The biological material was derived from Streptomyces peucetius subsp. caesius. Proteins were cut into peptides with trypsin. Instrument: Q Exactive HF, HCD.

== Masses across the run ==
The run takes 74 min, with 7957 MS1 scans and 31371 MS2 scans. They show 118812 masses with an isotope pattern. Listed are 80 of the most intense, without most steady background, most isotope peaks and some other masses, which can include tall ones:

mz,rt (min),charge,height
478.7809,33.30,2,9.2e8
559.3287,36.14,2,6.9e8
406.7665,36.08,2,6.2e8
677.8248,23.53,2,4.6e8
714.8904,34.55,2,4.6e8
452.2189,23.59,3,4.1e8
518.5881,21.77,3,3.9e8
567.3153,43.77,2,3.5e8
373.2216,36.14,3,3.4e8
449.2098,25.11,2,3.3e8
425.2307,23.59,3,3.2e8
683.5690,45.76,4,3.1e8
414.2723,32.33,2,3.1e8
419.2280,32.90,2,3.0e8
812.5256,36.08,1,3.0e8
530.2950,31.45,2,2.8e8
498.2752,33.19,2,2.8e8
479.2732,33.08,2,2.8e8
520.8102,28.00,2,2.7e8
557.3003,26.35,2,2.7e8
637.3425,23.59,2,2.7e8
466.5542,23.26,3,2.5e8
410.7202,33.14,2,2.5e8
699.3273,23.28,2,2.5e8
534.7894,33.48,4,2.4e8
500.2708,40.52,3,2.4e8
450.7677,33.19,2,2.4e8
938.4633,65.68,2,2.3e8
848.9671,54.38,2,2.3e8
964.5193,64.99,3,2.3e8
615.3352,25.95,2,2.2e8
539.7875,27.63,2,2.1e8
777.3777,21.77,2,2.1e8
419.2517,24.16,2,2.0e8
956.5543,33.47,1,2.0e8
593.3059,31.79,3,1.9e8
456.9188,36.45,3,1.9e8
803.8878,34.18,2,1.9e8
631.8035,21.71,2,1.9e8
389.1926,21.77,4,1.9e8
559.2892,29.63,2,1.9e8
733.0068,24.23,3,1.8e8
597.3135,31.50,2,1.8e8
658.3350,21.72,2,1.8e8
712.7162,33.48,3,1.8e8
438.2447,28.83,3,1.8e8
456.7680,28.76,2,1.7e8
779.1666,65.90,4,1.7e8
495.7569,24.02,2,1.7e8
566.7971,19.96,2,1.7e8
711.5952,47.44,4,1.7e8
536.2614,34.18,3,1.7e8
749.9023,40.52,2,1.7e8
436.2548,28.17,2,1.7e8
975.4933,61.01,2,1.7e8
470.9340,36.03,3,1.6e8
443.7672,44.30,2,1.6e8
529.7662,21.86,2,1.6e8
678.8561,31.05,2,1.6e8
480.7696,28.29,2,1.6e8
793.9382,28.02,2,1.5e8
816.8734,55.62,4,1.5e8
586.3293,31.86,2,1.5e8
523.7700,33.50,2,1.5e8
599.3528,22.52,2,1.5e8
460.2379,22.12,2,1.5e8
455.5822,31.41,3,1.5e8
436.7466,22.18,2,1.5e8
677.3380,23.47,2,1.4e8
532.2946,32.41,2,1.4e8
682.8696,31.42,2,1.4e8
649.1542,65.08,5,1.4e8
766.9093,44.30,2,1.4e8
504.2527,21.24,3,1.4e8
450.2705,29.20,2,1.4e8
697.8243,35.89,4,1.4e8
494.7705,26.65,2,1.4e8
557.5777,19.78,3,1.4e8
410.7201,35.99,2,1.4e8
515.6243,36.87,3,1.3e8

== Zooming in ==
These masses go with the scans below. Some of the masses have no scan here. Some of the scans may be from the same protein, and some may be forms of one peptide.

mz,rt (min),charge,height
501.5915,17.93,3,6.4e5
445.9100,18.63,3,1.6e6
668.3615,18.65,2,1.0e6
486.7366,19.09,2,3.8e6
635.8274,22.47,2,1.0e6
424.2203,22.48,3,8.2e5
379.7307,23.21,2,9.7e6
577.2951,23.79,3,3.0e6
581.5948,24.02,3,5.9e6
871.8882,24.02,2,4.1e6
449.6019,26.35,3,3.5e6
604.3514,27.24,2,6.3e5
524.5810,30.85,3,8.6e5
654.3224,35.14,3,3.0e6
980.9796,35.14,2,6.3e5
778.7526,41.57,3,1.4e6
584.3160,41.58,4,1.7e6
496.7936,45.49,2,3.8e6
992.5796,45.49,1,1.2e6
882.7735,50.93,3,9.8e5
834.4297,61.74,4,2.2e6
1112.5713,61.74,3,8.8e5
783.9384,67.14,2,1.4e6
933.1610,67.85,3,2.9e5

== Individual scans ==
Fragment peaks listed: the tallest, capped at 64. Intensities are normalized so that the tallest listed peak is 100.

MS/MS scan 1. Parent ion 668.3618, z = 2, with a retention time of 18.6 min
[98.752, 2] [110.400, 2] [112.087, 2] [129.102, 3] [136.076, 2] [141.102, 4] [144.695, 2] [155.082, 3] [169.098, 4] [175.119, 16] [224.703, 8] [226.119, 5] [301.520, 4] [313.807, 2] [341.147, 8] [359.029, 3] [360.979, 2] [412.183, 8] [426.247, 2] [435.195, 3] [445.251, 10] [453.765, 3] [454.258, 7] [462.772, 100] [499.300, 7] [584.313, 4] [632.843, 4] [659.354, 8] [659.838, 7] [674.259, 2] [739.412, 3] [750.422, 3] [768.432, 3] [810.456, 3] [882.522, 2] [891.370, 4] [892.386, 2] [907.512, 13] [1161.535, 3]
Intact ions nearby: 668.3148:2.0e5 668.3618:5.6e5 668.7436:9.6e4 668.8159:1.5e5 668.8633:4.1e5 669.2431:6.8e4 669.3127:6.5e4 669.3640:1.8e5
Assignment: APGADPATRPVQR
Assignment confidence: 0.99
Annotated peaks:
[98.752, 2](unknown) [110.400, 2](unknown) [112.087, 2](immonium R-17) [129.102, 3](unknown) [136.076, 2](unknown) [141.102, 4](a2) [144.695, 2](unknown) [155.082, 3](int(PG)) [169.098, 4](b2) [175.119, 16](y1) [224.703, 8](unknown) [226.119, 5](b3) [301.520, 4](unknown) [313.807, 2](unknown) [341.147, 8](int(PGAD)) [359.029, 3](unknown) [360.979, 2](unknown) [412.183, 8](b5) [426.247, 2](int(PATR)) [435.195, 3](unknown) [445.251, 10](unknown) [453.765, 3](y8-18(2+)) [454.258, 7](y8-17(2+)) [462.772, 100](y8(2+)) [499.300, 7](y4) [584.313, 4](y11(2+)) [632.843, 4](y12(2+)) [659.354, 8](prec-18(2+)) [659.838, 7](unknown) [674.259, 2](unknown) [739.412, 3](unknown) [750.422, 3](unknown) [768.432, 3](unknown) [810.456, 3](y7-17) [882.522, 2](unknown) [891.370, 4](unknown) [892.386, 2](unknown) [907.512, 13](y8-17) [1161.535, 3](unknown)

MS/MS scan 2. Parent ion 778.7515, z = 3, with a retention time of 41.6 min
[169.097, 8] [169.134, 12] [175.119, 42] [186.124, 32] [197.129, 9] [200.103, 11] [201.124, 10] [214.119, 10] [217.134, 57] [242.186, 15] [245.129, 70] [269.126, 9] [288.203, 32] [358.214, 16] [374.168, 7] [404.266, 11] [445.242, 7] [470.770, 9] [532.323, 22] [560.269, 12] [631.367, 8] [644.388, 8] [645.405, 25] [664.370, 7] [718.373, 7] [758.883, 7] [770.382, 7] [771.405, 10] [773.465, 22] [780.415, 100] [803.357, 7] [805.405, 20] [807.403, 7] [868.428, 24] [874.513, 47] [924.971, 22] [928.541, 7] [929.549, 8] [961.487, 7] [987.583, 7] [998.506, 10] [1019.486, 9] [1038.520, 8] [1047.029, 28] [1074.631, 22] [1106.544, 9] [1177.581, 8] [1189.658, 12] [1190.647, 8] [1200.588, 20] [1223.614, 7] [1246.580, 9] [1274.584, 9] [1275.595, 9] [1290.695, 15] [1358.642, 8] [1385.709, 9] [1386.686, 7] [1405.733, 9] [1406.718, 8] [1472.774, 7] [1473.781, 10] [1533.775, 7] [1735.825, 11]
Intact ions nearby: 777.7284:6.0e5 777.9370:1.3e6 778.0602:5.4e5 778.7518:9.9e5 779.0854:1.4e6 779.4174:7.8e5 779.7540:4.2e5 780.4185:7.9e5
Assignment: IKPFISDQDTDSITQLQTKR
Assignment confidence: 0.99
Annotated peaks:
[169.097, 8](unknown) [169.134, 12](unknown) [175.119, 42](y1) [186.124, 32](unknown) [197.129, 9](unknown) [200.103, 11](unknown) [201.124, 10](unknown) [214.119, 10](unknown) [217.134, 57](unknown) [242.186, 15](b2) [245.129, 70](unknown) [269.126, 9](unknown) [288.203, 32](unknown) [358.214, 16](int(PFI)) [374.168, 7](unknown) [404.266, 11](y3) [445.242, 7](int(PFIS)) [470.770, 9](unknown) [532.323, 22](y4) [560.269, 12](int(PFISD)) [631.367, 8](unknown) [644.388, 8](unknown) [645.405, 25](y5) [664.370, 7](unknown) [718.373, 7](unknown) [758.883, 7](y13-17(2+)) [770.382, 7](unknown) [771.405, 10](unknown) [773.465, 22](y6) [780.415, 100](unknown) [803.357, 7](unknown) [805.405, 20](unknown) [807.403, 7](unknown) [868.428, 24](y15(2+)) [874.513, 47](y7) [924.971, 22](y16(2+)) [928.541, 7](unknown) [929.549, 8](unknown) [961.487, 7](unknown) [987.583, 7](unknown) [998.506, 10](y17(2+)) [1019.486, 9](unknown) [1038.520, 8](y18-17(2+)) [1047.029, 28](y18(2+)) [1074.631, 22](y9) [1106.544, 9](unknown) [1177.581, 8](unknown) [1189.658, 12](y10) [1190.647, 8](unknown) [1200.588, 20](unknown) [1223.614, 7](unknown) [1246.580, 9](unknown) [1274.584, 9](unknown) [1275.595, 9](unknown) [1290.695, 15](y11) [1358.642, 8](unknown) [1385.709, 9](unknown) [1386.686, 7](unknown) [1405.733, 9](y12) [1406.718, 8](unknown) [1472.774, 7](unknown) [1473.781, 10](unknown) [1533.775, 7](unknown) [1735.825, 11](unknown)

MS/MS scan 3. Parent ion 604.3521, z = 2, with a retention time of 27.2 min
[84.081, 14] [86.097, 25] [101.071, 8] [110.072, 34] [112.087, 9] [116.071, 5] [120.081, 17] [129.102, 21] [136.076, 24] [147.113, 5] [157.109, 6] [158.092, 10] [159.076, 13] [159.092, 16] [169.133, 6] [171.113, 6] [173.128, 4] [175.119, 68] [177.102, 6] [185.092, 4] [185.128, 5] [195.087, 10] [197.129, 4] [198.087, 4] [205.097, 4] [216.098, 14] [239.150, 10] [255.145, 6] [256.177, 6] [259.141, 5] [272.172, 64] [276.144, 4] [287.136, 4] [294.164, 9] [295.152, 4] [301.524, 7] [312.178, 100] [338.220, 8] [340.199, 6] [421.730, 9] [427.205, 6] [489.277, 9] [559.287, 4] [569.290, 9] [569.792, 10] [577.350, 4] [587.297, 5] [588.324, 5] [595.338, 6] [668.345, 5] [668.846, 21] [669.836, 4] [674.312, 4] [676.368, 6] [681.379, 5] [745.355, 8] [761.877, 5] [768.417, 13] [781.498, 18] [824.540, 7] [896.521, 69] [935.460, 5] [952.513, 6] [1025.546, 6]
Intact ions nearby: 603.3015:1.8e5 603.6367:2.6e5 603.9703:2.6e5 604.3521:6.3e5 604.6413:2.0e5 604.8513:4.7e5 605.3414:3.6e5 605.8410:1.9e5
Assignment: VRVVLVDDHR
Assignment confidence: 0.90
From: Response regulator transcription factor (OGH68_22270, A0ABY6IDJ7)
Annotated peaks:
[84.081, 14](unknown) [86.097, 25](immonium L/I) [101.071, 8](unknown) [110.072, 34](immonium H) [112.087, 9](immonium R-17) [116.071, 5](unknown) [120.081, 17](unknown) [129.102, 21](unknown) [136.076, 24](unknown) [147.113, 5](unknown) [157.109, 6](y1-18) [158.092, 10](y1-17) [159.076, 13](unknown) [159.092, 16](unknown) [169.133, 6](unknown) [171.113, 6](unknown) [173.128, 4](unknown) [175.119, 68](y1) [177.102, 6](unknown) [185.092, 4](unknown) [185.128, 5](unknown) [195.087, 10](unknown) [197.129, 4](unknown) [198.087, 4](unknown) [205.097, 4](unknown) [216.098, 14](unknown) [239.150, 10](b2-17) [255.145, 6](unknown) [256.177, 6](b2) [259.141, 5](unknown) [272.172, 64](unknown) [276.144, 4](unknown) [287.136, 4](unknown) [294.164, 9](unknown) [295.152, 4](y2-17) [301.524, 7](unknown) [312.178, 100](y2) [338.220, 8](b3-17) [340.199, 6](unknown) [421.730, 9](unknown) [427.205, 6](y3) [489.277, 9](unknown) [559.287, 4](unknown) [569.290, 9](unknown) [569.792, 10](unknown) [577.350, 4](unknown) [587.297, 5](unknown) [588.324, 5](unknown) [595.338, 6](unknown) [668.345, 5](unknown) [668.846, 21](unknown) [669.836, 4](unknown) [674.312, 4](unknown) [676.368, 6](unknown) [681.379, 5](unknown) [745.355, 8](unknown) [761.877, 5](unknown) [768.417, 13](unknown) [781.498, 18](b7) [824.540, 7](unknown) [896.521, 69](b8) [935.460, 5](unknown) [952.513, 6](unknown) [1025.546, 6](unknown)

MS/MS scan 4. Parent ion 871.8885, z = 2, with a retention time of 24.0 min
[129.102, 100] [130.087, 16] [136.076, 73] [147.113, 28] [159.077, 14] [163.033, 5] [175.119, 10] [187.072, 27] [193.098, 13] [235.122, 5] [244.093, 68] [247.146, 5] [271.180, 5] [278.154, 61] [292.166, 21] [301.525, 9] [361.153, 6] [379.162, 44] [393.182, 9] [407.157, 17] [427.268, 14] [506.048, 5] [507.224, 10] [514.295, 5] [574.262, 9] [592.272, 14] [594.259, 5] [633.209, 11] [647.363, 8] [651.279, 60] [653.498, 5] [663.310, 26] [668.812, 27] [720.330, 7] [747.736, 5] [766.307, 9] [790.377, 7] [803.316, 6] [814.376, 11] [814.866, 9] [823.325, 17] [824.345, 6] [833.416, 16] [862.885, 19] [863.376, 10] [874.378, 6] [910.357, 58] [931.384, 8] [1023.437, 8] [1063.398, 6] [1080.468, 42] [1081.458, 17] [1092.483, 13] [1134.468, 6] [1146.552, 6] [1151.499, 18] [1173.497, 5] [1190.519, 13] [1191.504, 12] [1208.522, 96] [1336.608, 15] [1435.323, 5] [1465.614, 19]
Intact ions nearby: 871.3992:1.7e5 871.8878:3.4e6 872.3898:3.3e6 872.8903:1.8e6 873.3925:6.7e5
Assignment: DAGYKGAGISGDGSNDMK
Assignment confidence: 0.99
Annotated peaks:
[129.102, 100](y1-18) [130.087, 16](y1-17) [136.076, 73](immonium Y) [147.113, 28](y1) [159.077, 14](a2) [163.033, 5](unknown) [175.119, 10](unknown) [187.072, 27](b2) [193.098, 13](unknown) [235.122, 5](unknown) [244.093, 68](b3) [247.146, 5](unknown) [271.180, 5](unknown) [278.154, 61](y2) [292.166, 21](int(YK)) [301.525, 9](unknown) [361.153, 6](unknown) [379.162, 44](a4) [393.182, 9](y3) [407.157, 17](b4) [427.268, 14](unknown) [506.048, 5](unknown) [507.224, 10](y4) [514.295, 5](unknown) [574.262, 9](b6-18) [592.272, 14](b6) [594.259, 5](y5) [633.209, 11](unknown) [647.363, 8](unknown) [651.279, 60](y6) [653.498, 5](unknown) [663.310, 26](b7) [668.812, 27](y14(2+)) [720.330, 7](b8) [747.736, 5](unknown) [766.307, 9](y7) [790.377, 7](unknown) [803.316, 6](unknown) [814.376, 11](y17(2+)) [814.866, 9](unknown) [823.325, 17](y8) [824.345, 6](unknown) [833.416, 16](b9) [862.885, 19](prec-18(2+)) [863.376, 10](prec-17(2+)) [874.378, 6](unknown) [910.357, 58](y9) [931.384, 8](unknown) [1023.437, 8](y10) [1063.398, 6](unknown) [1080.468, 42](y11) [1081.458, 17](unknown) [1092.483, 13](unknown) [1134.468, 6](y12-17) [1146.552, 6](unknown) [1151.499, 18](y12) [1173.497, 5](unknown) [1190.519, 13](y13-18) [1191.504, 12](y13-17) [1208.522, 96](y13) [1336.608, 15](y14) [1435.323, 5](unknown) [1465.614, 19](b16)

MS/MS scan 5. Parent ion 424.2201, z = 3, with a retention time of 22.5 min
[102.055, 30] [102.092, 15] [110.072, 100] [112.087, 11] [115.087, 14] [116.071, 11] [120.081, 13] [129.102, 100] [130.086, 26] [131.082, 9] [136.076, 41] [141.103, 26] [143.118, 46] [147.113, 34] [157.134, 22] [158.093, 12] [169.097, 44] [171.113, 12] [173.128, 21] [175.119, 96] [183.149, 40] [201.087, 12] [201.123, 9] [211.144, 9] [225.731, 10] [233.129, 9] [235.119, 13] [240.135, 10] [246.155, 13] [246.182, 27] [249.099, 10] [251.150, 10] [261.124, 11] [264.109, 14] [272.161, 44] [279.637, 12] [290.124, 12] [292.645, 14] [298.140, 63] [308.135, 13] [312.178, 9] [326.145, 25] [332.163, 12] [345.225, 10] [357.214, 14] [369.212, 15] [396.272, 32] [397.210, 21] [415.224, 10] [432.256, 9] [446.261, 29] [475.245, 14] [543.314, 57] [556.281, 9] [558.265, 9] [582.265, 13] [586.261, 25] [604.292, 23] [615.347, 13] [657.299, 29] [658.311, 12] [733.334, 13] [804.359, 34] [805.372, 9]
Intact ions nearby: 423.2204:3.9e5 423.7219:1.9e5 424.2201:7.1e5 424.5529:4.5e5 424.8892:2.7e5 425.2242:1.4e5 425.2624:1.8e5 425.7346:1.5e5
Assignment: STHPYAAPAEVK
Assignment confidence: 0.99
Annotated peaks:
[102.055, 30](immonium E) [102.092, 15](unknown) [110.072, 100](immonium H) [112.087, 11](unknown) [115.087, 14](unknown) [116.071, 11](unknown) [120.081, 13](unknown) [129.102, 100](y1-18) [130.086, 26](y1-17) [131.082, 9](unknown) [136.076, 41](immonium Y) [141.103, 26](unknown) [143.118, 46](unknown) [147.113, 34](y1) [157.134, 22](unknown) [158.093, 12](unknown) [169.097, 44](unknown) [171.113, 12](unknown) [173.128, 21](unknown) [175.119, 96](unknown) [183.149, 40](unknown) [201.087, 12](unknown) [201.123, 9](unknown) [211.144, 9](unknown) [225.731, 10](unknown) [233.129, 9](unknown) [235.119, 13](unknown) [240.135, 10](int(AAP)) [246.155, 13](unknown) [246.182, 27](y2) [249.099, 10](unknown) [251.150, 10](unknown) [261.124, 11](unknown) [264.109, 14](unknown) [272.161, 44](y5(2+)) [279.637, 12](unknown) [290.124, 12](unknown) [292.645, 14](unknown) [298.140, 63](int(PAE)) [308.135, 13](b3-18) [312.178, 9](unknown) [326.145, 25](b3) [332.163, 12](int(PYA)) [345.225, 10](unknown) [357.214, 14](y3-18) [369.212, 15](unknown) [396.272, 32](unknown) [397.210, 21](int(PAEV)) [415.224, 10](unknown) [432.256, 9](unknown) [446.261, 29](y4) [475.245, 14](unknown) [543.314, 57](y5) [556.281, 9](unknown) [558.265, 9](a5) [582.265, 13](unknown) [586.261, 25](b5) [604.292, 23](unknown) [615.347, 13](unknown) [657.299, 29](b6) [658.311, 12](unknown) [733.334, 13](unknown) [804.359, 34](unknown) [805.372, 9](unknown)

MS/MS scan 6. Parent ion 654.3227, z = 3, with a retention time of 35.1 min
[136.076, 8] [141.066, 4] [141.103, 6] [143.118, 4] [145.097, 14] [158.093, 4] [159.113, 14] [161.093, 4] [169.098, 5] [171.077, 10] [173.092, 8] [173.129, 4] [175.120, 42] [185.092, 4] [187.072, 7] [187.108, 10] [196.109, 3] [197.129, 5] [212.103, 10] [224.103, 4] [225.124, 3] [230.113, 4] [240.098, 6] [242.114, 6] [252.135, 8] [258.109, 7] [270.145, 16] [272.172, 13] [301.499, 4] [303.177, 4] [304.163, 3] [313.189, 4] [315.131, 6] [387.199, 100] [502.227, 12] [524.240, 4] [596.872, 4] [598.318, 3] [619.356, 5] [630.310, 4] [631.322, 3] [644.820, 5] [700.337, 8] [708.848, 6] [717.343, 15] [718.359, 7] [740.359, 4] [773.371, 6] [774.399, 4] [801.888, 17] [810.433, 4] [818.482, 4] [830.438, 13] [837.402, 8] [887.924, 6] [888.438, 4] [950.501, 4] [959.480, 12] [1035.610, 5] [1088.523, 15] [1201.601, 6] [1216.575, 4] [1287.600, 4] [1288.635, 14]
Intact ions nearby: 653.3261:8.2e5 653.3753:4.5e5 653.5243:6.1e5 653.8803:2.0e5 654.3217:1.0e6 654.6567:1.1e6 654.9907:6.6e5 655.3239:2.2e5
Assignment: VSTAGEQSLEELSKDPDR
Assignment confidence: 0.99
Annotated peaks:
[136.076, 8](unknown) [141.066, 4](unknown) [141.103, 6](unknown) [143.118, 4](unknown) [145.097, 14](int(TA-28)) [158.093, 4](y1-17) [159.113, 14](a2) [161.093, 4](unknown) [169.098, 5](b2-18) [171.077, 10](unknown) [173.092, 8](int(TA)) [173.129, 4](unknown) [175.120, 42](y1) [185.092, 4](unknown) [187.072, 7](int(GE)) [187.108, 10](b2) [196.109, 3](unknown) [197.129, 5](unknown) [212.103, 10](int(TAG-18)) [224.103, 4](unknown) [225.124, 3](unknown) [230.113, 4](int(TAG)) [240.098, 6](int(EQ-18)) [242.114, 6](unknown) [252.135, 8](unknown) [258.109, 7](int(EQ)) [270.145, 16](b3-18) [272.172, 13](unknown) [301.499, 4](unknown) [303.177, 4](unknown) [304.163, 3](unknown) [313.189, 4](unknown) [315.131, 6](int(GEQ)) [387.199, 100](y3) [502.227, 12](y4) [524.240, 4](unknown) [596.872, 4](unknown) [598.318, 3](unknown) [619.356, 5](unknown) [630.310, 4](y5) [631.322, 3](unknown) [644.820, 5](y11(2+)) [700.337, 8](y6-17) [708.848, 6](y12(2+)) [717.343, 15](y6) [718.359, 7](unknown) [740.359, 4](unknown) [773.371, 6](y13(2+)) [774.399, 4](unknown) [801.888, 17](y14(2+)) [810.433, 4](unknown) [818.482, 4](unknown) [830.438, 13](y7) [837.402, 8](y15(2+)) [887.924, 6](y16(2+)) [888.438, 4](unknown) [950.501, 4](unknown) [959.480, 12](y8) [1035.610, 5](unknown) [1088.523, 15](y9) [1201.601, 6](y10) [1216.575, 4](unknown) [1287.600, 4](unknown) [1288.635, 14](y11)

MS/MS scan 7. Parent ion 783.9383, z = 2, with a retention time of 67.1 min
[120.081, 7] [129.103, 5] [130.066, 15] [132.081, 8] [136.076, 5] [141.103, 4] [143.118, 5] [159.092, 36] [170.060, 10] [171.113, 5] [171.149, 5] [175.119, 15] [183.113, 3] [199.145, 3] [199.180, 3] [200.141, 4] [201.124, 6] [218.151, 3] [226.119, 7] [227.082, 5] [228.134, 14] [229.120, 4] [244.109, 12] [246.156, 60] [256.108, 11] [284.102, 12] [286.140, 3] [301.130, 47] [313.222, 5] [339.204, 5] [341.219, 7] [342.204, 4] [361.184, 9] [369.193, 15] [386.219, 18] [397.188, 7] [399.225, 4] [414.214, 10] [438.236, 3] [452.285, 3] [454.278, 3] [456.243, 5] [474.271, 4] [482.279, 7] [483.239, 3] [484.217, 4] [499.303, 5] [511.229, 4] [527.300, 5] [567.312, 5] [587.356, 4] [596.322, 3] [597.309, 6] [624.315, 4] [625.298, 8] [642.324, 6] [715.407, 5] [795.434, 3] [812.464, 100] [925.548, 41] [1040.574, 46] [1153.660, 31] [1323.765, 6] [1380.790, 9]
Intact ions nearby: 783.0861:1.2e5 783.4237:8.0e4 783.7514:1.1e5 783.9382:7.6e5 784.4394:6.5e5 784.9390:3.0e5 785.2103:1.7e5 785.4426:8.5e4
Assignment: WGGLLDLPQLLDAR
Assignment confidence: 0.99
Annotated peaks:
[120.081, 7](unknown) [129.103, 5](unknown) [130.066, 15](unknown) [132.081, 8](unknown) [136.076, 5](unknown) [141.103, 4](unknown) [143.118, 5](int(GL-28)) [159.092, 36](immonium W) [170.060, 10](unknown) [171.113, 5](int(GL)) [171.149, 5](unknown) [175.119, 15](y1) [183.113, 3](unknown) [199.145, 3](unknown) [199.180, 3](unknown) [200.141, 4](unknown) [201.124, 6](int(LD-28)) [218.151, 3](unknown) [226.119, 7](int(PQ)) [227.082, 5](unknown) [228.134, 14](int(GGL)) [229.120, 4](int(LD)) [244.109, 12](b2) [246.156, 60](y2) [256.108, 11](unknown) [284.102, 12](unknown) [286.140, 3](unknown) [301.130, 47](b3) [313.222, 5](unknown) [339.204, 5](int(LPQ)) [341.219, 7](int(GGLL)) [342.204, 4](int(LLD)) [361.184, 9](y3) [369.193, 15](unknown) [386.219, 18](a4) [397.188, 7](unknown) [399.225, 4](int(GLLD)) [414.214, 10](b4) [438.236, 3](unknown) [452.285, 3](int(LPQL)) [454.278, 3](unknown) [456.243, 5](unknown) [474.271, 4](y4) [482.279, 7](unknown) [483.239, 3](unknown) [484.217, 4](unknown) [499.303, 5](a5) [511.229, 4](unknown) [527.300, 5](b5) [567.312, 5](int(PQLLD)) [587.356, 4](y5) [596.322, 3](unknown) [597.309, 6](unknown) [624.315, 4](b6-18) [625.298, 8](unknown) [642.324, 6](b6) [715.407, 5](y6) [795.434, 3](y7-17) [812.464, 100](y7) [925.548, 41](y8) [1040.574, 46](y9) [1153.660, 31](y10) [1323.765, 6](y12) [1380.790, 9](y13)

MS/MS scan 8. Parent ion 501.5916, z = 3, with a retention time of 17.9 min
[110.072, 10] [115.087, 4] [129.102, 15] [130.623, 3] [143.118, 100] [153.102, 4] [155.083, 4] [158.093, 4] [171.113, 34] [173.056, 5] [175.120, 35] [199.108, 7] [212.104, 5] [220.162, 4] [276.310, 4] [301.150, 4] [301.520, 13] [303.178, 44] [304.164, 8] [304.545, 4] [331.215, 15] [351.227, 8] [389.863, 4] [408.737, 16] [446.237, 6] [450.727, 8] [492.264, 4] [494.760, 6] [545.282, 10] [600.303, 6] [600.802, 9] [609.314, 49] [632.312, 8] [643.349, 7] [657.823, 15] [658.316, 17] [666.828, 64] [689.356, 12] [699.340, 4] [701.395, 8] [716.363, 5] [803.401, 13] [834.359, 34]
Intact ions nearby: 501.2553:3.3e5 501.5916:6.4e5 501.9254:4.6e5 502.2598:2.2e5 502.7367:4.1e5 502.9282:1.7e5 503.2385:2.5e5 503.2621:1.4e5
Assignment: AVENFPVSGQGLER
Assignment confidence: 0.75
Also possible: other - 0.25
From: Fumarate hydratase class II (fumC, A0ABY6IBB9), if the peptide is right
Annotated peaks:
[110.072, 10](unknown) [115.087, 4](unknown) [129.102, 15](unknown) [130.623, 3](unknown) [143.118, 100](a2) [153.102, 4](b2-18) [155.083, 4](unknown) [158.093, 4](y1-17) [171.113, 34](b2) [173.056, 5](unknown) [175.120, 35](y1) [199.108, 7](unknown) [212.104, 5](unknown) [220.162, 4](unknown) [276.310, 4](unknown) [301.150, 4](unknown) [301.520, 13](unknown) [303.178, 44](unknown) [304.164, 8](y2) [304.545, 4](unknown) [331.215, 15](unknown) [351.227, 8](unknown) [389.863, 4](unknown) [408.737, 16](unknown) [446.237, 6](unknown) [450.727, 8](unknown) [492.264, 4](unknown) [494.760, 6](unknown) [545.282, 10](y10(2+)) [600.303, 6](unknown) [600.802, 9](unknown) [609.314, 49](unknown) [632.312, 8](unknown) [643.349, 7](unknown) [657.823, 15](y12-18(2+)) [658.316, 17](b6) [666.828, 64](y12(2+)) [689.356, 12](unknown) [699.340, 4](unknown) [701.395, 8](unknown) [716.363, 5](y13(2+)) [803.401, 13](unknown) [834.359, 34](unknown)

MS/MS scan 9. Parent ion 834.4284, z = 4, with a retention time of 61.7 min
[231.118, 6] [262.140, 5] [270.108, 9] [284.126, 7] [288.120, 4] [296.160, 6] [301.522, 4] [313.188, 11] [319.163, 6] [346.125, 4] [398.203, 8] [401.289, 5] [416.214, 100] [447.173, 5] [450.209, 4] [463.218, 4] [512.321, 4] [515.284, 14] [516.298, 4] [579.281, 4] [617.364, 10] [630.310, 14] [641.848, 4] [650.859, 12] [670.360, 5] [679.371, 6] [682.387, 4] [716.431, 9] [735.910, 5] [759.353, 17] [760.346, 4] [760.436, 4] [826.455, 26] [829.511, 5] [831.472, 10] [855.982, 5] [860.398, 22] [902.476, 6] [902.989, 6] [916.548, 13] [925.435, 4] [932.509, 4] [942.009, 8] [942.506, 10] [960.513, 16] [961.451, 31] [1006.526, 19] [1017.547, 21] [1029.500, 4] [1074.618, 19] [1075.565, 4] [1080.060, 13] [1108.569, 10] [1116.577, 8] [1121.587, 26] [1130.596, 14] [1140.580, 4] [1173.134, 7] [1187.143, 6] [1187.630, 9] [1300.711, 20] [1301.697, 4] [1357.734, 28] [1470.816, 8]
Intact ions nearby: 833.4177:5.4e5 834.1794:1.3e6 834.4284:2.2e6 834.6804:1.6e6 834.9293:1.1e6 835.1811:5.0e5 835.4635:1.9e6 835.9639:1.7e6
Assignment: IRLETFAEGPVELVRGDEFTITTEDVPGDK isolated at M+1
Assignment confidence: 0.99
Annotated peaks:
[231.118, 6](unknown) [262.140, 5](y2) [270.108, 9](int(PGD)) [284.126, 7](int(EGP)) [288.120, 4](unknown) [296.160, 6](unknown) [301.522, 4](unknown) [313.188, 11](unknown) [319.163, 6](y3) [346.125, 4](int(TED)) [398.203, 8](y4-18) [401.289, 5](unknown) [416.214, 100](y4) [447.173, 5](int(TTED)) [450.209, 4](unknown) [463.218, 4](unknown) [512.321, 4](b4) [515.284, 14](y5) [516.298, 4](unknown) [579.281, 4](y11-18(2+)) [617.364, 10](unknown) [630.310, 14](y6) [641.848, 4](unknown) [650.859, 12](unknown) [670.360, 5](unknown) [679.371, 6](unknown) [682.387, 4](unknown) [716.431, 9](unknown) [735.910, 5](unknown) [759.353, 17](y7) [760.346, 4](unknown) [760.436, 4](b6) [826.455, 26](unknown) [829.511, 5](unknown) [831.472, 10](b7) [855.982, 5](b15(2+)) [860.398, 22](y8) [902.476, 6](unknown) [902.989, 6](unknown) [916.548, 13](unknown) [925.435, 4](unknown) [932.509, 4](unknown) [942.009, 8](b17(2+)) [942.506, 10](b8-18) [960.513, 16](b8) [961.451, 31](y9) [1006.526, 19](b18(2+)) [1017.547, 21](b9) [1029.500, 4](unknown) [1074.618, 19](unknown) [1075.565, 4](unknown) [1080.060, 13](b19(2+)) [1108.569, 10](unknown) [1116.577, 8](unknown) [1121.587, 26](b20-18(2+)) [1130.596, 14](b20(2+)) [1140.580, 4](unknown) [1173.134, 7](unknown) [1187.143, 6](unknown) [1187.630, 9](unknown) [1300.711, 20](unknown) [1301.697, 4](unknown) [1357.734, 28](unknown) [1470.816, 8](unknown)

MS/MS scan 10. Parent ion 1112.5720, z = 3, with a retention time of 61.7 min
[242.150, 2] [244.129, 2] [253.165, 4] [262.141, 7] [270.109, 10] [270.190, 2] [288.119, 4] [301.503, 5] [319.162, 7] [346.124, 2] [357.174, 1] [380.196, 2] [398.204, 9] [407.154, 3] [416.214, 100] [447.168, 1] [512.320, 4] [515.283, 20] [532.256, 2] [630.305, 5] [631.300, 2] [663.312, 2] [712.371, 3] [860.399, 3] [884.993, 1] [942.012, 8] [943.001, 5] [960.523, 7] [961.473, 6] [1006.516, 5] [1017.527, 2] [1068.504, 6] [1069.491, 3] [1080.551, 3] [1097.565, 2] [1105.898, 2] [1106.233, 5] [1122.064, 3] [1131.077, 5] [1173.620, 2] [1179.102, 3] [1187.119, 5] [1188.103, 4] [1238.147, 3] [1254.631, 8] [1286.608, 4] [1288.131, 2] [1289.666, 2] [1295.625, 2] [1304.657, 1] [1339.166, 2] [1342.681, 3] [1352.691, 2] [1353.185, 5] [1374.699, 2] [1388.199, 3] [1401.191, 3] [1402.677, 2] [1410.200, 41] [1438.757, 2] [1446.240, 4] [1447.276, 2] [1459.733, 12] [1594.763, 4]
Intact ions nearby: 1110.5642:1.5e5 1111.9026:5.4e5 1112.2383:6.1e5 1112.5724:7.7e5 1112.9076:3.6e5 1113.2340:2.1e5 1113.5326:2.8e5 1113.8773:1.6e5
Assignment: IRLETFAEGPVELVRGDEFTITTEDVPGDK isolated at M+2
Assignment confidence: 0.90
Annotated peaks:
[242.150, 2](unknown) [244.129, 2](y2-18) [253.165, 4](b2-17) [262.141, 7](y2) [270.109, 10](int(PGD)) [270.190, 2](b2) [288.119, 4](unknown) [301.503, 5](unknown) [319.162, 7](y3) [346.124, 2](int(TED)) [357.174, 1](unknown) [380.196, 2](unknown) [398.204, 9](y4-18) [407.154, 3](unknown) [416.214, 100](y4) [447.168, 1](int(TTED)) [512.320, 4](b4) [515.283, 20](y5) [532.256, 2](unknown) [630.305, 5](y6) [631.300, 2](unknown) [663.312, 2](unknown) [712.371, 3](unknown) [860.399, 3](y8) [884.993, 1](unknown) [942.012, 8](b17(2+)) [943.001, 5](unknown) [960.523, 7](b8) [961.473, 6](unknown) [1006.516, 5](b18(2+)) [1017.527, 2](b9) [1068.504, 6](unknown) [1069.491, 3](unknown) [1080.551, 3](unknown) [1097.565, 2](b10-17) [1105.898, 2](prec-18(3+)) [1106.233, 5](prec-17(3+)) [1122.064, 3](b20-17(2+)) [1131.077, 5](unknown) [1173.620, 2](unknown) [1179.102, 3](y22-17(2+)) [1187.119, 5](b21(2+)) [1188.103, 4](unknown) [1238.147, 3](unknown) [1254.631, 8](unknown) [1286.608, 4](unknown) [1288.131, 2](unknown) [1289.666, 2](unknown) [1295.625, 2](unknown) [1304.657, 1](y12-18) [1339.166, 2](unknown) [1342.681, 3](b12) [1352.691, 2](b24(2+)) [1353.185, 5](b24(2+) isotope) [1374.699, 2](unknown) [1388.199, 3](unknown) [1401.191, 3](b25-18(2+)) [1402.677, 2](y26-18(2+)) [1410.200, 41](b25(2+)) [1438.757, 2](b13-17) [1446.240, 4](unknown) [1447.276, 2](unknown) [1459.733, 12](b26(2+)) [1594.763, 4](unknown)

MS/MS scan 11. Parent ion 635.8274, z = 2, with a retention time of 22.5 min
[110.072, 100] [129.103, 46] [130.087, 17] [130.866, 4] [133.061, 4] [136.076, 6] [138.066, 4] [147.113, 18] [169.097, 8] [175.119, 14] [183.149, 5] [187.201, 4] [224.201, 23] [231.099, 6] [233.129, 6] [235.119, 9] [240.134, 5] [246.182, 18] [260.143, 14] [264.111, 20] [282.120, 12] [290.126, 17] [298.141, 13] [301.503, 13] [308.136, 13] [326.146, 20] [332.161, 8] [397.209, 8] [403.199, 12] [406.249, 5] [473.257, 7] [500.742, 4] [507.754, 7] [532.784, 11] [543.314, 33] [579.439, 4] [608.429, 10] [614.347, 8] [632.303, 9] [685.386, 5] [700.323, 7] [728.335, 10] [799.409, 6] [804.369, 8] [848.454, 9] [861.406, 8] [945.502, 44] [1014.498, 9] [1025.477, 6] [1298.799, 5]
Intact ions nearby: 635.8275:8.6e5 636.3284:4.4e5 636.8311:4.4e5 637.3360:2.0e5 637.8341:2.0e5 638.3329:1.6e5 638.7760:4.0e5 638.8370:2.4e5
The same neutral mass as scan 5, in a different charge state and at about the same time. Recurring here: scan 5's b3, y1, y2 and y5.
Assignment: STHPYAAPAEVK
Assignment confidence: 0.99
Annotated peaks:
[110.072, 100](immonium H) [129.103, 46](y1-18) [130.087, 17](y1-17) [130.866, 4](unknown) [133.061, 4](unknown) [136.076, 6](immonium Y) [138.066, 4](unknown) [147.113, 18](y1) [169.097, 8](int(AP)) [175.119, 14](unknown) [183.149, 5](unknown) [187.201, 4](unknown) [224.201, 23](unknown) [231.099, 6](unknown) [233.129, 6](unknown) [235.119, 9](int(HP)) [240.134, 5](int(AAP)) [246.182, 18](y2) [260.143, 14](unknown) [264.111, 20](unknown) [282.120, 12](unknown) [290.126, 17](unknown) [298.141, 13](int(PAE)) [301.503, 13](unknown) [308.136, 13](b3-18) [326.146, 20](b3) [332.161, 8](int(PYA)) [397.209, 8](int(PAEV)) [403.199, 12](int(PYAA)) [406.249, 5](unknown) [473.257, 7](y9(2+)) [500.742, 4](unknown) [507.754, 7](unknown) [532.784, 11](y10-18(2+)) [543.314, 33](y5) [579.439, 4](unknown) [608.429, 10](unknown) [614.347, 8](y6) [632.303, 9](unknown) [685.386, 5](y7) [700.323, 7](unknown) [728.335, 10](b7) [799.409, 6](unknown) [804.369, 8](unknown) [848.454, 9](y8) [861.406, 8](unknown) [945.502, 44](y9) [1014.498, 9](unknown) [1025.477, 6](b10) [1298.799, 5](unknown)

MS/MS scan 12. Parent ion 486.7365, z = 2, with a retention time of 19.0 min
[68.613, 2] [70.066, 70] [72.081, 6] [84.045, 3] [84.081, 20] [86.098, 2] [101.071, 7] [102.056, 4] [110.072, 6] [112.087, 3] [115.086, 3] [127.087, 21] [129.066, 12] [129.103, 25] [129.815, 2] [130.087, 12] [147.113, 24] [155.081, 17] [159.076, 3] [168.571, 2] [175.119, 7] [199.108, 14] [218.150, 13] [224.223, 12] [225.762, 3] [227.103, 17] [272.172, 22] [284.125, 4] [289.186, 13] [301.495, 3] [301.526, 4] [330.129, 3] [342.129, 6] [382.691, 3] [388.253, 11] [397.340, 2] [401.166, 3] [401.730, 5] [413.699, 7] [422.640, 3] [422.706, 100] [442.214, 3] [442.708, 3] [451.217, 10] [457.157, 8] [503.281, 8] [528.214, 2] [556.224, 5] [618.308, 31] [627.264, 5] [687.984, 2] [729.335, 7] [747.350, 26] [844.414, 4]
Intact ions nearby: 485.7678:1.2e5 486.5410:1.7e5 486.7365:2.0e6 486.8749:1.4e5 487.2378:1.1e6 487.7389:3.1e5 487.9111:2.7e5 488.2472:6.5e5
Assignment: AGPEDDVAAK
Assignment confidence: 0.99
Annotated peaks:
[68.613, 2](unknown) [70.066, 70](immonium P) [72.081, 6](immonium V) [84.045, 3](immonium E-18) [84.081, 20](immonium K-17) [86.098, 2](unknown) [101.071, 7](a2) [102.056, 4](immonium E) [110.072, 6](unknown) [112.087, 3](unknown) [115.086, 3](unknown) [127.087, 21](int(GP-28)) [129.066, 12](b2) [129.103, 25](y1-18) [129.815, 2](unknown) [130.087, 12](y1-17) [147.113, 24](y1) [155.081, 17](int(GP)) [159.076, 3](unknown) [168.571, 2](unknown) [175.119, 7](unknown) [199.108, 14](int(PE-28)) [218.150, 13](y2) [224.223, 12](unknown) [225.762, 3](unknown) [227.103, 17](int(PE)) [272.172, 22](unknown) [284.125, 4](int(GPE)) [289.186, 13](y3) [301.495, 3](unknown) [301.526, 4](unknown) [330.129, 3](int(DDV)) [342.129, 6](int(PED)) [382.691, 3](unknown) [388.253, 11](y4) [397.340, 2](unknown) [401.166, 3](int(DDVA)) [401.730, 5](unknown) [413.699, 7](y8-18(2+)) [422.640, 3](unknown) [422.706, 100](y8(2+)) [442.214, 3](y9-18(2+)) [442.708, 3](y9-17(2+)) [451.217, 10](y9(2+)) [457.157, 8](int(PEDD)) [503.281, 8](y5) [528.214, 2](unknown) [556.224, 5](int(PEDDV)) [618.308, 31](y6) [627.264, 5](int(PEDDVA)) [687.984, 2](unknown) [729.335, 7](y7-18) [747.350, 26](y7) [844.414, 4](y8)

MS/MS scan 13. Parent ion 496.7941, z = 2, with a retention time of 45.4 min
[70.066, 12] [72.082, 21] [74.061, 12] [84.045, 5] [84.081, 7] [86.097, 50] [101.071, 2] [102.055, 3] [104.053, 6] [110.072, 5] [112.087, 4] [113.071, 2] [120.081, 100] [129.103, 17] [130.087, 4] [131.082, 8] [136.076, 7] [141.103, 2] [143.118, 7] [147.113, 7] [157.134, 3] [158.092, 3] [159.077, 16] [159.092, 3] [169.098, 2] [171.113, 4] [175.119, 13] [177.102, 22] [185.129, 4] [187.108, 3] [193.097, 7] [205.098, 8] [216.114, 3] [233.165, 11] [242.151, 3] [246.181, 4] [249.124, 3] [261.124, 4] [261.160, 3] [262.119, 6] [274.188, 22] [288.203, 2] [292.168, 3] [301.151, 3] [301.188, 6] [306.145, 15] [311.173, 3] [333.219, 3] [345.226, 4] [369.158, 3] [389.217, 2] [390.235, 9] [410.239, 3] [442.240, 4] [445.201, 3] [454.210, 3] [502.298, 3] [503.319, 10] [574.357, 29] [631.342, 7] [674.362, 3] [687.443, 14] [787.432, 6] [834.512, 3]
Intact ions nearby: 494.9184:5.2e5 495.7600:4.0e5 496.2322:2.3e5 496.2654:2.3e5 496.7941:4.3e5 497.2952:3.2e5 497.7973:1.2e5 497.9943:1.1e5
Assignment: TGFIALGSVK
Assignment confidence: 0.99
Annotated peaks:
[70.066, 12](unknown) [72.082, 21](immonium V) [74.061, 12](a1) [84.045, 5](unknown) [84.081, 7](immonium K-17) [86.097, 50](immonium L/I) [101.071, 2](unknown) [102.055, 3](unknown) [104.053, 6](unknown) [110.072, 5](unknown) [112.087, 4](unknown) [113.071, 2](unknown) [120.081, 100](immonium F) [129.103, 17](y1-18) [130.087, 4](y1-17) [131.082, 8](a2) [136.076, 7](unknown) [141.103, 2](unknown) [143.118, 7](int(LG-28)) [147.113, 7](y1) [157.134, 3](int(IA-28)) [158.092, 3](unknown) [159.077, 16](b2) [159.092, 3](unknown) [169.098, 2](int(SV-18)) [171.113, 4](int(LG)) [175.119, 13](unknown) [177.102, 22](int(GF-28)) [185.129, 4](int(IA)) [187.108, 3](int(SV)) [193.097, 7](unknown) [205.098, 8](int(GF)) [216.114, 3](unknown) [233.165, 11](int(FI-28)) [242.151, 3](int(ALG)) [246.181, 4](y2) [249.124, 3](unknown) [261.124, 4](unknown) [261.160, 3](int(FI)) [262.119, 6](unknown) [274.188, 22](unknown) [288.203, 2](unknown) [292.168, 3](unknown) [301.151, 3](unknown) [301.188, 6](unknown) [306.145, 15](b3) [311.173, 3](unknown) [333.219, 3](y3) [345.226, 4](unknown) [369.158, 3](unknown) [389.217, 2](int(GFIA)) [390.235, 9](y4) [410.239, 3](unknown) [442.240, 4](unknown) [445.201, 3](unknown) [454.210, 3](unknown) [502.298, 3](unknown) [503.319, 10](y5) [574.357, 29](y6) [631.342, 7](unknown) [674.362, 3](unknown) [687.443, 14](y7) [787.432, 6](unknown) [834.512, 3](y8)

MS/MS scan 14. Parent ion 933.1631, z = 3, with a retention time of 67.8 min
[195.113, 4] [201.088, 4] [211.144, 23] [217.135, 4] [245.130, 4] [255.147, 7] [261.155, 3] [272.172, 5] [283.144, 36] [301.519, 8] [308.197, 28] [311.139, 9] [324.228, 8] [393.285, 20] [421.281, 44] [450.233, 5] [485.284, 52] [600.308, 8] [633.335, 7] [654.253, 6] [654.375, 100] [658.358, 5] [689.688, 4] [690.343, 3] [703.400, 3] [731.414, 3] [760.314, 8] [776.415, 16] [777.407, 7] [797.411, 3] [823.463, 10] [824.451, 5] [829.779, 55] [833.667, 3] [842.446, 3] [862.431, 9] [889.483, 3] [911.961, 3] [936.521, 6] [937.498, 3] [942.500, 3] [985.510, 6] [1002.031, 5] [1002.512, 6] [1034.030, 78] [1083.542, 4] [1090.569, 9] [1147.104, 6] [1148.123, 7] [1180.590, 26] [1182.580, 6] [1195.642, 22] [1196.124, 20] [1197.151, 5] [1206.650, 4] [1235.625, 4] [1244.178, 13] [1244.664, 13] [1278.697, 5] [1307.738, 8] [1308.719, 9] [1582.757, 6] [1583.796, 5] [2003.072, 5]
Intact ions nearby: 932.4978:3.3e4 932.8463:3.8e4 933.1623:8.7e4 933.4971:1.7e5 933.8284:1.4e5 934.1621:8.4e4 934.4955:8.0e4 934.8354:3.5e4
Assignment: YFPPLLPFVGDEDPLRVLEDGGVPR
Assignment confidence: 0.99
Annotated peaks:
[195.113, 4](int(PP)) [201.088, 4](unknown) [211.144, 23](int(PL)) [217.135, 4](int(FP-28)) [245.130, 4](int(FP)) [255.147, 7](y2-17) [261.155, 3](unknown) [272.172, 5](y2) [283.144, 36](a2) [301.519, 8](unknown) [308.197, 28](int(PPL)) [311.139, 9](b2) [324.228, 8](int(PLL)) [393.285, 20](unknown) [421.281, 44](int(PPLL)) [450.233, 5](unknown) [485.284, 52](y5) [600.308, 8](y6) [633.335, 7](unknown) [654.253, 6](unknown) [654.375, 100](y12(2+)) [658.358, 5](unknown) [689.688, 4](unknown) [690.343, 3](unknown) [703.400, 3](unknown) [731.414, 3](b6) [760.314, 8](unknown) [776.415, 16](y14(2+)) [777.407, 7](unknown) [797.411, 3](unknown) [823.463, 10](unknown) [824.451, 5](unknown) [829.779, 55](y23(3+)) [833.667, 3](unknown) [842.446, 3](y8) [862.431, 9](y16(2+)) [889.483, 3](unknown) [911.961, 3](y17(2+)) [936.521, 6](unknown) [937.498, 3](unknown) [942.500, 3](unknown) [985.510, 6](y18(2+)) [1002.031, 5](unknown) [1002.512, 6](unknown) [1034.030, 78](y19(2+)) [1083.542, 4](unknown) [1090.569, 9](y20(2+)) [1147.104, 6](y21(2+)) [1148.123, 7](unknown) [1180.590, 26](unknown) [1182.580, 6](unknown) [1195.642, 22](y22(2+)) [1196.124, 20](unknown) [1197.151, 5](unknown) [1206.650, 4](unknown) [1235.625, 4](unknown) [1244.178, 13](y23(2+)) [1244.664, 13](unknown) [1278.697, 5](unknown) [1307.738, 8](y12) [1308.719, 9](y24-18(2+)) [1582.757, 6](unknown) [1583.796, 5](unknown) [2003.072, 5](unknown)

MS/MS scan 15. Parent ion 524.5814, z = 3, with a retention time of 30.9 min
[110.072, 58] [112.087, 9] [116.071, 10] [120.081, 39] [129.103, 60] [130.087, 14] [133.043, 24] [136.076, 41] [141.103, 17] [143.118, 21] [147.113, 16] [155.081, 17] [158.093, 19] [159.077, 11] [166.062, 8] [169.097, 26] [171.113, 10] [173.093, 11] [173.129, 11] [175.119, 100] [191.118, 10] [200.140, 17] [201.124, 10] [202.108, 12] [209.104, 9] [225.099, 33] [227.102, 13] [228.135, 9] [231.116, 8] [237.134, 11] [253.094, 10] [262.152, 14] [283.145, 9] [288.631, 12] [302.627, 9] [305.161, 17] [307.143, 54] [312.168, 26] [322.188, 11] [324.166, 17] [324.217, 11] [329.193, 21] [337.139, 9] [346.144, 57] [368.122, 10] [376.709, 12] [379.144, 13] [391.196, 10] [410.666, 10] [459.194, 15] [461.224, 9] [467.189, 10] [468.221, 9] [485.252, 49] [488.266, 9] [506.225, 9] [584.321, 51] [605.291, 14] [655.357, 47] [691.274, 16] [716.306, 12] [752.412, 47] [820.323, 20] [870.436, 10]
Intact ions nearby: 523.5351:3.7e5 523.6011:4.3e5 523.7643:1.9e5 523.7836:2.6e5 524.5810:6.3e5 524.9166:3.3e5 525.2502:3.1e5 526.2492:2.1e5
Assignment: SHVHDDEPAVYFR
Assignment confidence: 0.99
Annotated peaks:
[110.072, 58](immonium H) [112.087, 9](immonium R-17) [116.071, 10](unknown) [120.081, 39](immonium F) [129.103, 60](unknown) [130.087, 14](unknown) [133.043, 24](unknown) [136.076, 41](immonium Y) [141.103, 17](int(PA-28)) [143.118, 21](int(AV-28)) [147.113, 16](unknown) [155.081, 17](unknown) [158.093, 19](y1-17) [159.077, 11](unknown) [166.062, 8](unknown) [169.097, 26](int(PA)) [171.113, 10](int(AV)) [173.093, 11](unknown) [173.129, 11](unknown) [175.119, 100](y1) [191.118, 10](unknown) [200.140, 17](unknown) [201.124, 10](unknown) [202.108, 12](unknown) [209.104, 9](unknown) [225.099, 33](b2) [227.102, 13](int(EP)) [228.135, 9](unknown) [231.116, 8](b4(2+)) [237.134, 11](int(HV)) [253.094, 10](int(HD)) [262.152, 14](unknown) [283.145, 9](unknown) [288.631, 12](b5(2+)) [302.627, 9](unknown) [305.161, 17](y2-17) [307.143, 54](unknown) [312.168, 26](unknown) [322.188, 11](y2) [324.166, 17](b3) [324.217, 11](unknown) [329.193, 21](unknown) [337.139, 9](b6-18(2+)) [346.144, 57](b6(2+)) [368.122, 10](int(HDD)) [376.709, 12](y6(2+)) [379.144, 13](unknown) [391.196, 10](unknown) [410.666, 10](b7(2+)) [459.194, 15](b8(2+)) [461.224, 9](b4) [467.189, 10](int(VHDD)) [468.221, 9](y3-17) [485.252, 49](y3) [488.266, 9](unknown) [506.225, 9](unknown) [584.321, 51](y4) [605.291, 14](unknown) [655.357, 47](y5) [691.274, 16](b6) [716.306, 12](unknown) [752.412, 47](y6) [820.323, 20](b7) [870.436, 10](unknown)

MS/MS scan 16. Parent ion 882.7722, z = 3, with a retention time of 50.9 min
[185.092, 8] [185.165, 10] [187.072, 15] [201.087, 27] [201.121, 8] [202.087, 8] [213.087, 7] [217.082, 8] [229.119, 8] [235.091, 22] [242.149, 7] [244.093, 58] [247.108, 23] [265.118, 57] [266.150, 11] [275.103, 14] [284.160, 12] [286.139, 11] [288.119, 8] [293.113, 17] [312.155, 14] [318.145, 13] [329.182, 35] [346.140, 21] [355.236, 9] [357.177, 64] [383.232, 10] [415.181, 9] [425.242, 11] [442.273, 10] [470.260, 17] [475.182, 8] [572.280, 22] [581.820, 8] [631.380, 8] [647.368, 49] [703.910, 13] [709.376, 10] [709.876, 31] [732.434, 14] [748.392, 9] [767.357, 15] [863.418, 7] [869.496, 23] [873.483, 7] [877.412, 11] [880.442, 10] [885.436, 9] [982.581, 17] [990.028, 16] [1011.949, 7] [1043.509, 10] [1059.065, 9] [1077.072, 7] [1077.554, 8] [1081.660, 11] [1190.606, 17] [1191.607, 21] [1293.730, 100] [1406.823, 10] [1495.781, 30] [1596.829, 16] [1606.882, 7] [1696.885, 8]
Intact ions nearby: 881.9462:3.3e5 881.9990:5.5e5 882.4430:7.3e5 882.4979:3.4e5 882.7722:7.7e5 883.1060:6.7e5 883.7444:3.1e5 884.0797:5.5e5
Assignment: EYAESSPSVVTPLNKYIGYEEAAK isolated at M+1
Assignment confidence: 0.90
From: Fumarate hydratase class II (fumC, A0ABY6IBB9)
Annotated peaks:
[185.092, 8](unknown) [185.165, 10](unknown) [187.072, 15](unknown) [201.087, 27](unknown) [201.121, 8](y2-17) [202.087, 8](unknown) [213.087, 7](unknown) [217.082, 8](unknown) [229.119, 8](unknown) [235.091, 22](unknown) [242.149, 7](unknown) [244.093, 58](unknown) [247.108, 23](unknown) [265.118, 57](a2) [266.150, 11](int(PSV-18)) [275.103, 14](b2-18) [284.160, 12](int(PSV)) [286.139, 11](unknown) [288.119, 8](int(AES)) [293.113, 17](b2) [312.155, 14](unknown) [318.145, 13](unknown) [329.182, 35](unknown) [346.140, 21](b3-18) [355.236, 9](unknown) [357.177, 64](unknown) [383.232, 10](int(PSVV)) [415.181, 9](unknown) [425.242, 11](unknown) [442.273, 10](unknown) [470.260, 17](unknown) [475.182, 8](b4-18) [572.280, 22](unknown) [581.820, 8](unknown) [631.380, 8](unknown) [647.368, 49](unknown) [703.910, 13](unknown) [709.376, 10](unknown) [709.876, 31](unknown) [732.434, 14](unknown) [748.392, 9](y13(2+)) [767.357, 15](y7) [863.418, 7](y8-17) [869.496, 23](unknown) [873.483, 7](unknown) [877.412, 11](unknown) [880.442, 10](y8) [885.436, 9](unknown) [982.581, 17](unknown) [990.028, 16](y18(2+)) [1011.949, 7](unknown) [1043.509, 10](y9) [1059.065, 9](unknown) [1077.072, 7](unknown) [1077.554, 8](unknown) [1081.660, 11](unknown) [1190.606, 17](unknown) [1191.607, 21](unknown) [1293.730, 100](unknown) [1406.823, 10](unknown) [1495.781, 30](y13) [1596.829, 16](y14) [1606.882, 7](unknown) [1696.885, 8](unknown)

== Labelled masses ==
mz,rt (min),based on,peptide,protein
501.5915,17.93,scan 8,AVENFPVSGQGLER (uncertain),"fumC, if the peptide is right"
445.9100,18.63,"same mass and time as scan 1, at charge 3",APGADPATRPVQR,-
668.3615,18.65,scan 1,APGADPATRPVQR,-
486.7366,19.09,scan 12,AGPEDDVAAK,-
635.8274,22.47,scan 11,STHPYAAPAEVK,-
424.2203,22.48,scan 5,STHPYAAPAEVK,-
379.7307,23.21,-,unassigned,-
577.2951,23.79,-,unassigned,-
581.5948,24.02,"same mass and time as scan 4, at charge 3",DAGYKGAGISGDGSNDMK,-
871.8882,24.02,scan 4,DAGYKGAGISGDGSNDMK,-
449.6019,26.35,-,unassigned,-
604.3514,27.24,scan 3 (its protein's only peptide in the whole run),VRVVLVDDHR,Response regulator transcription factor (A0ABY6IDJ7) (rests on one peptide)
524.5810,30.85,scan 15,SHVHDDEPAVYFR,-
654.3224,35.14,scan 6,VSTAGEQSLEELSKDPDR,-
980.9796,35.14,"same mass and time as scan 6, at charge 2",VSTAGEQSLEELSKDPDR,-
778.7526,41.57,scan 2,IKPFISDQDTDSITQLQTKR,-
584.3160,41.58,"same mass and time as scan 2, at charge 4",IKPFISDQDTDSITQLQTKR,-
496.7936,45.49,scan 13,TGFIALGSVK,-
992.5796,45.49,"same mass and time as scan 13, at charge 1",TGFIALGSVK,-
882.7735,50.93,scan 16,EYAESSPSVVTPLNKYIGYEEAAK isolated at M+1,fumC
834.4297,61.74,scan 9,IRLETFAEGPVELVRGDEFTITTEDVPGDK isolated at M+1,-
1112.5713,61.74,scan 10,IRLETFAEGPVELVRGDEFTITTEDVPGDK isolated at M+2,-
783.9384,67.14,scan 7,WGGLLDLPQLLDAR,-
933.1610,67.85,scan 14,YFPPLLPFVGDEDPLRVLEDGGVPR,-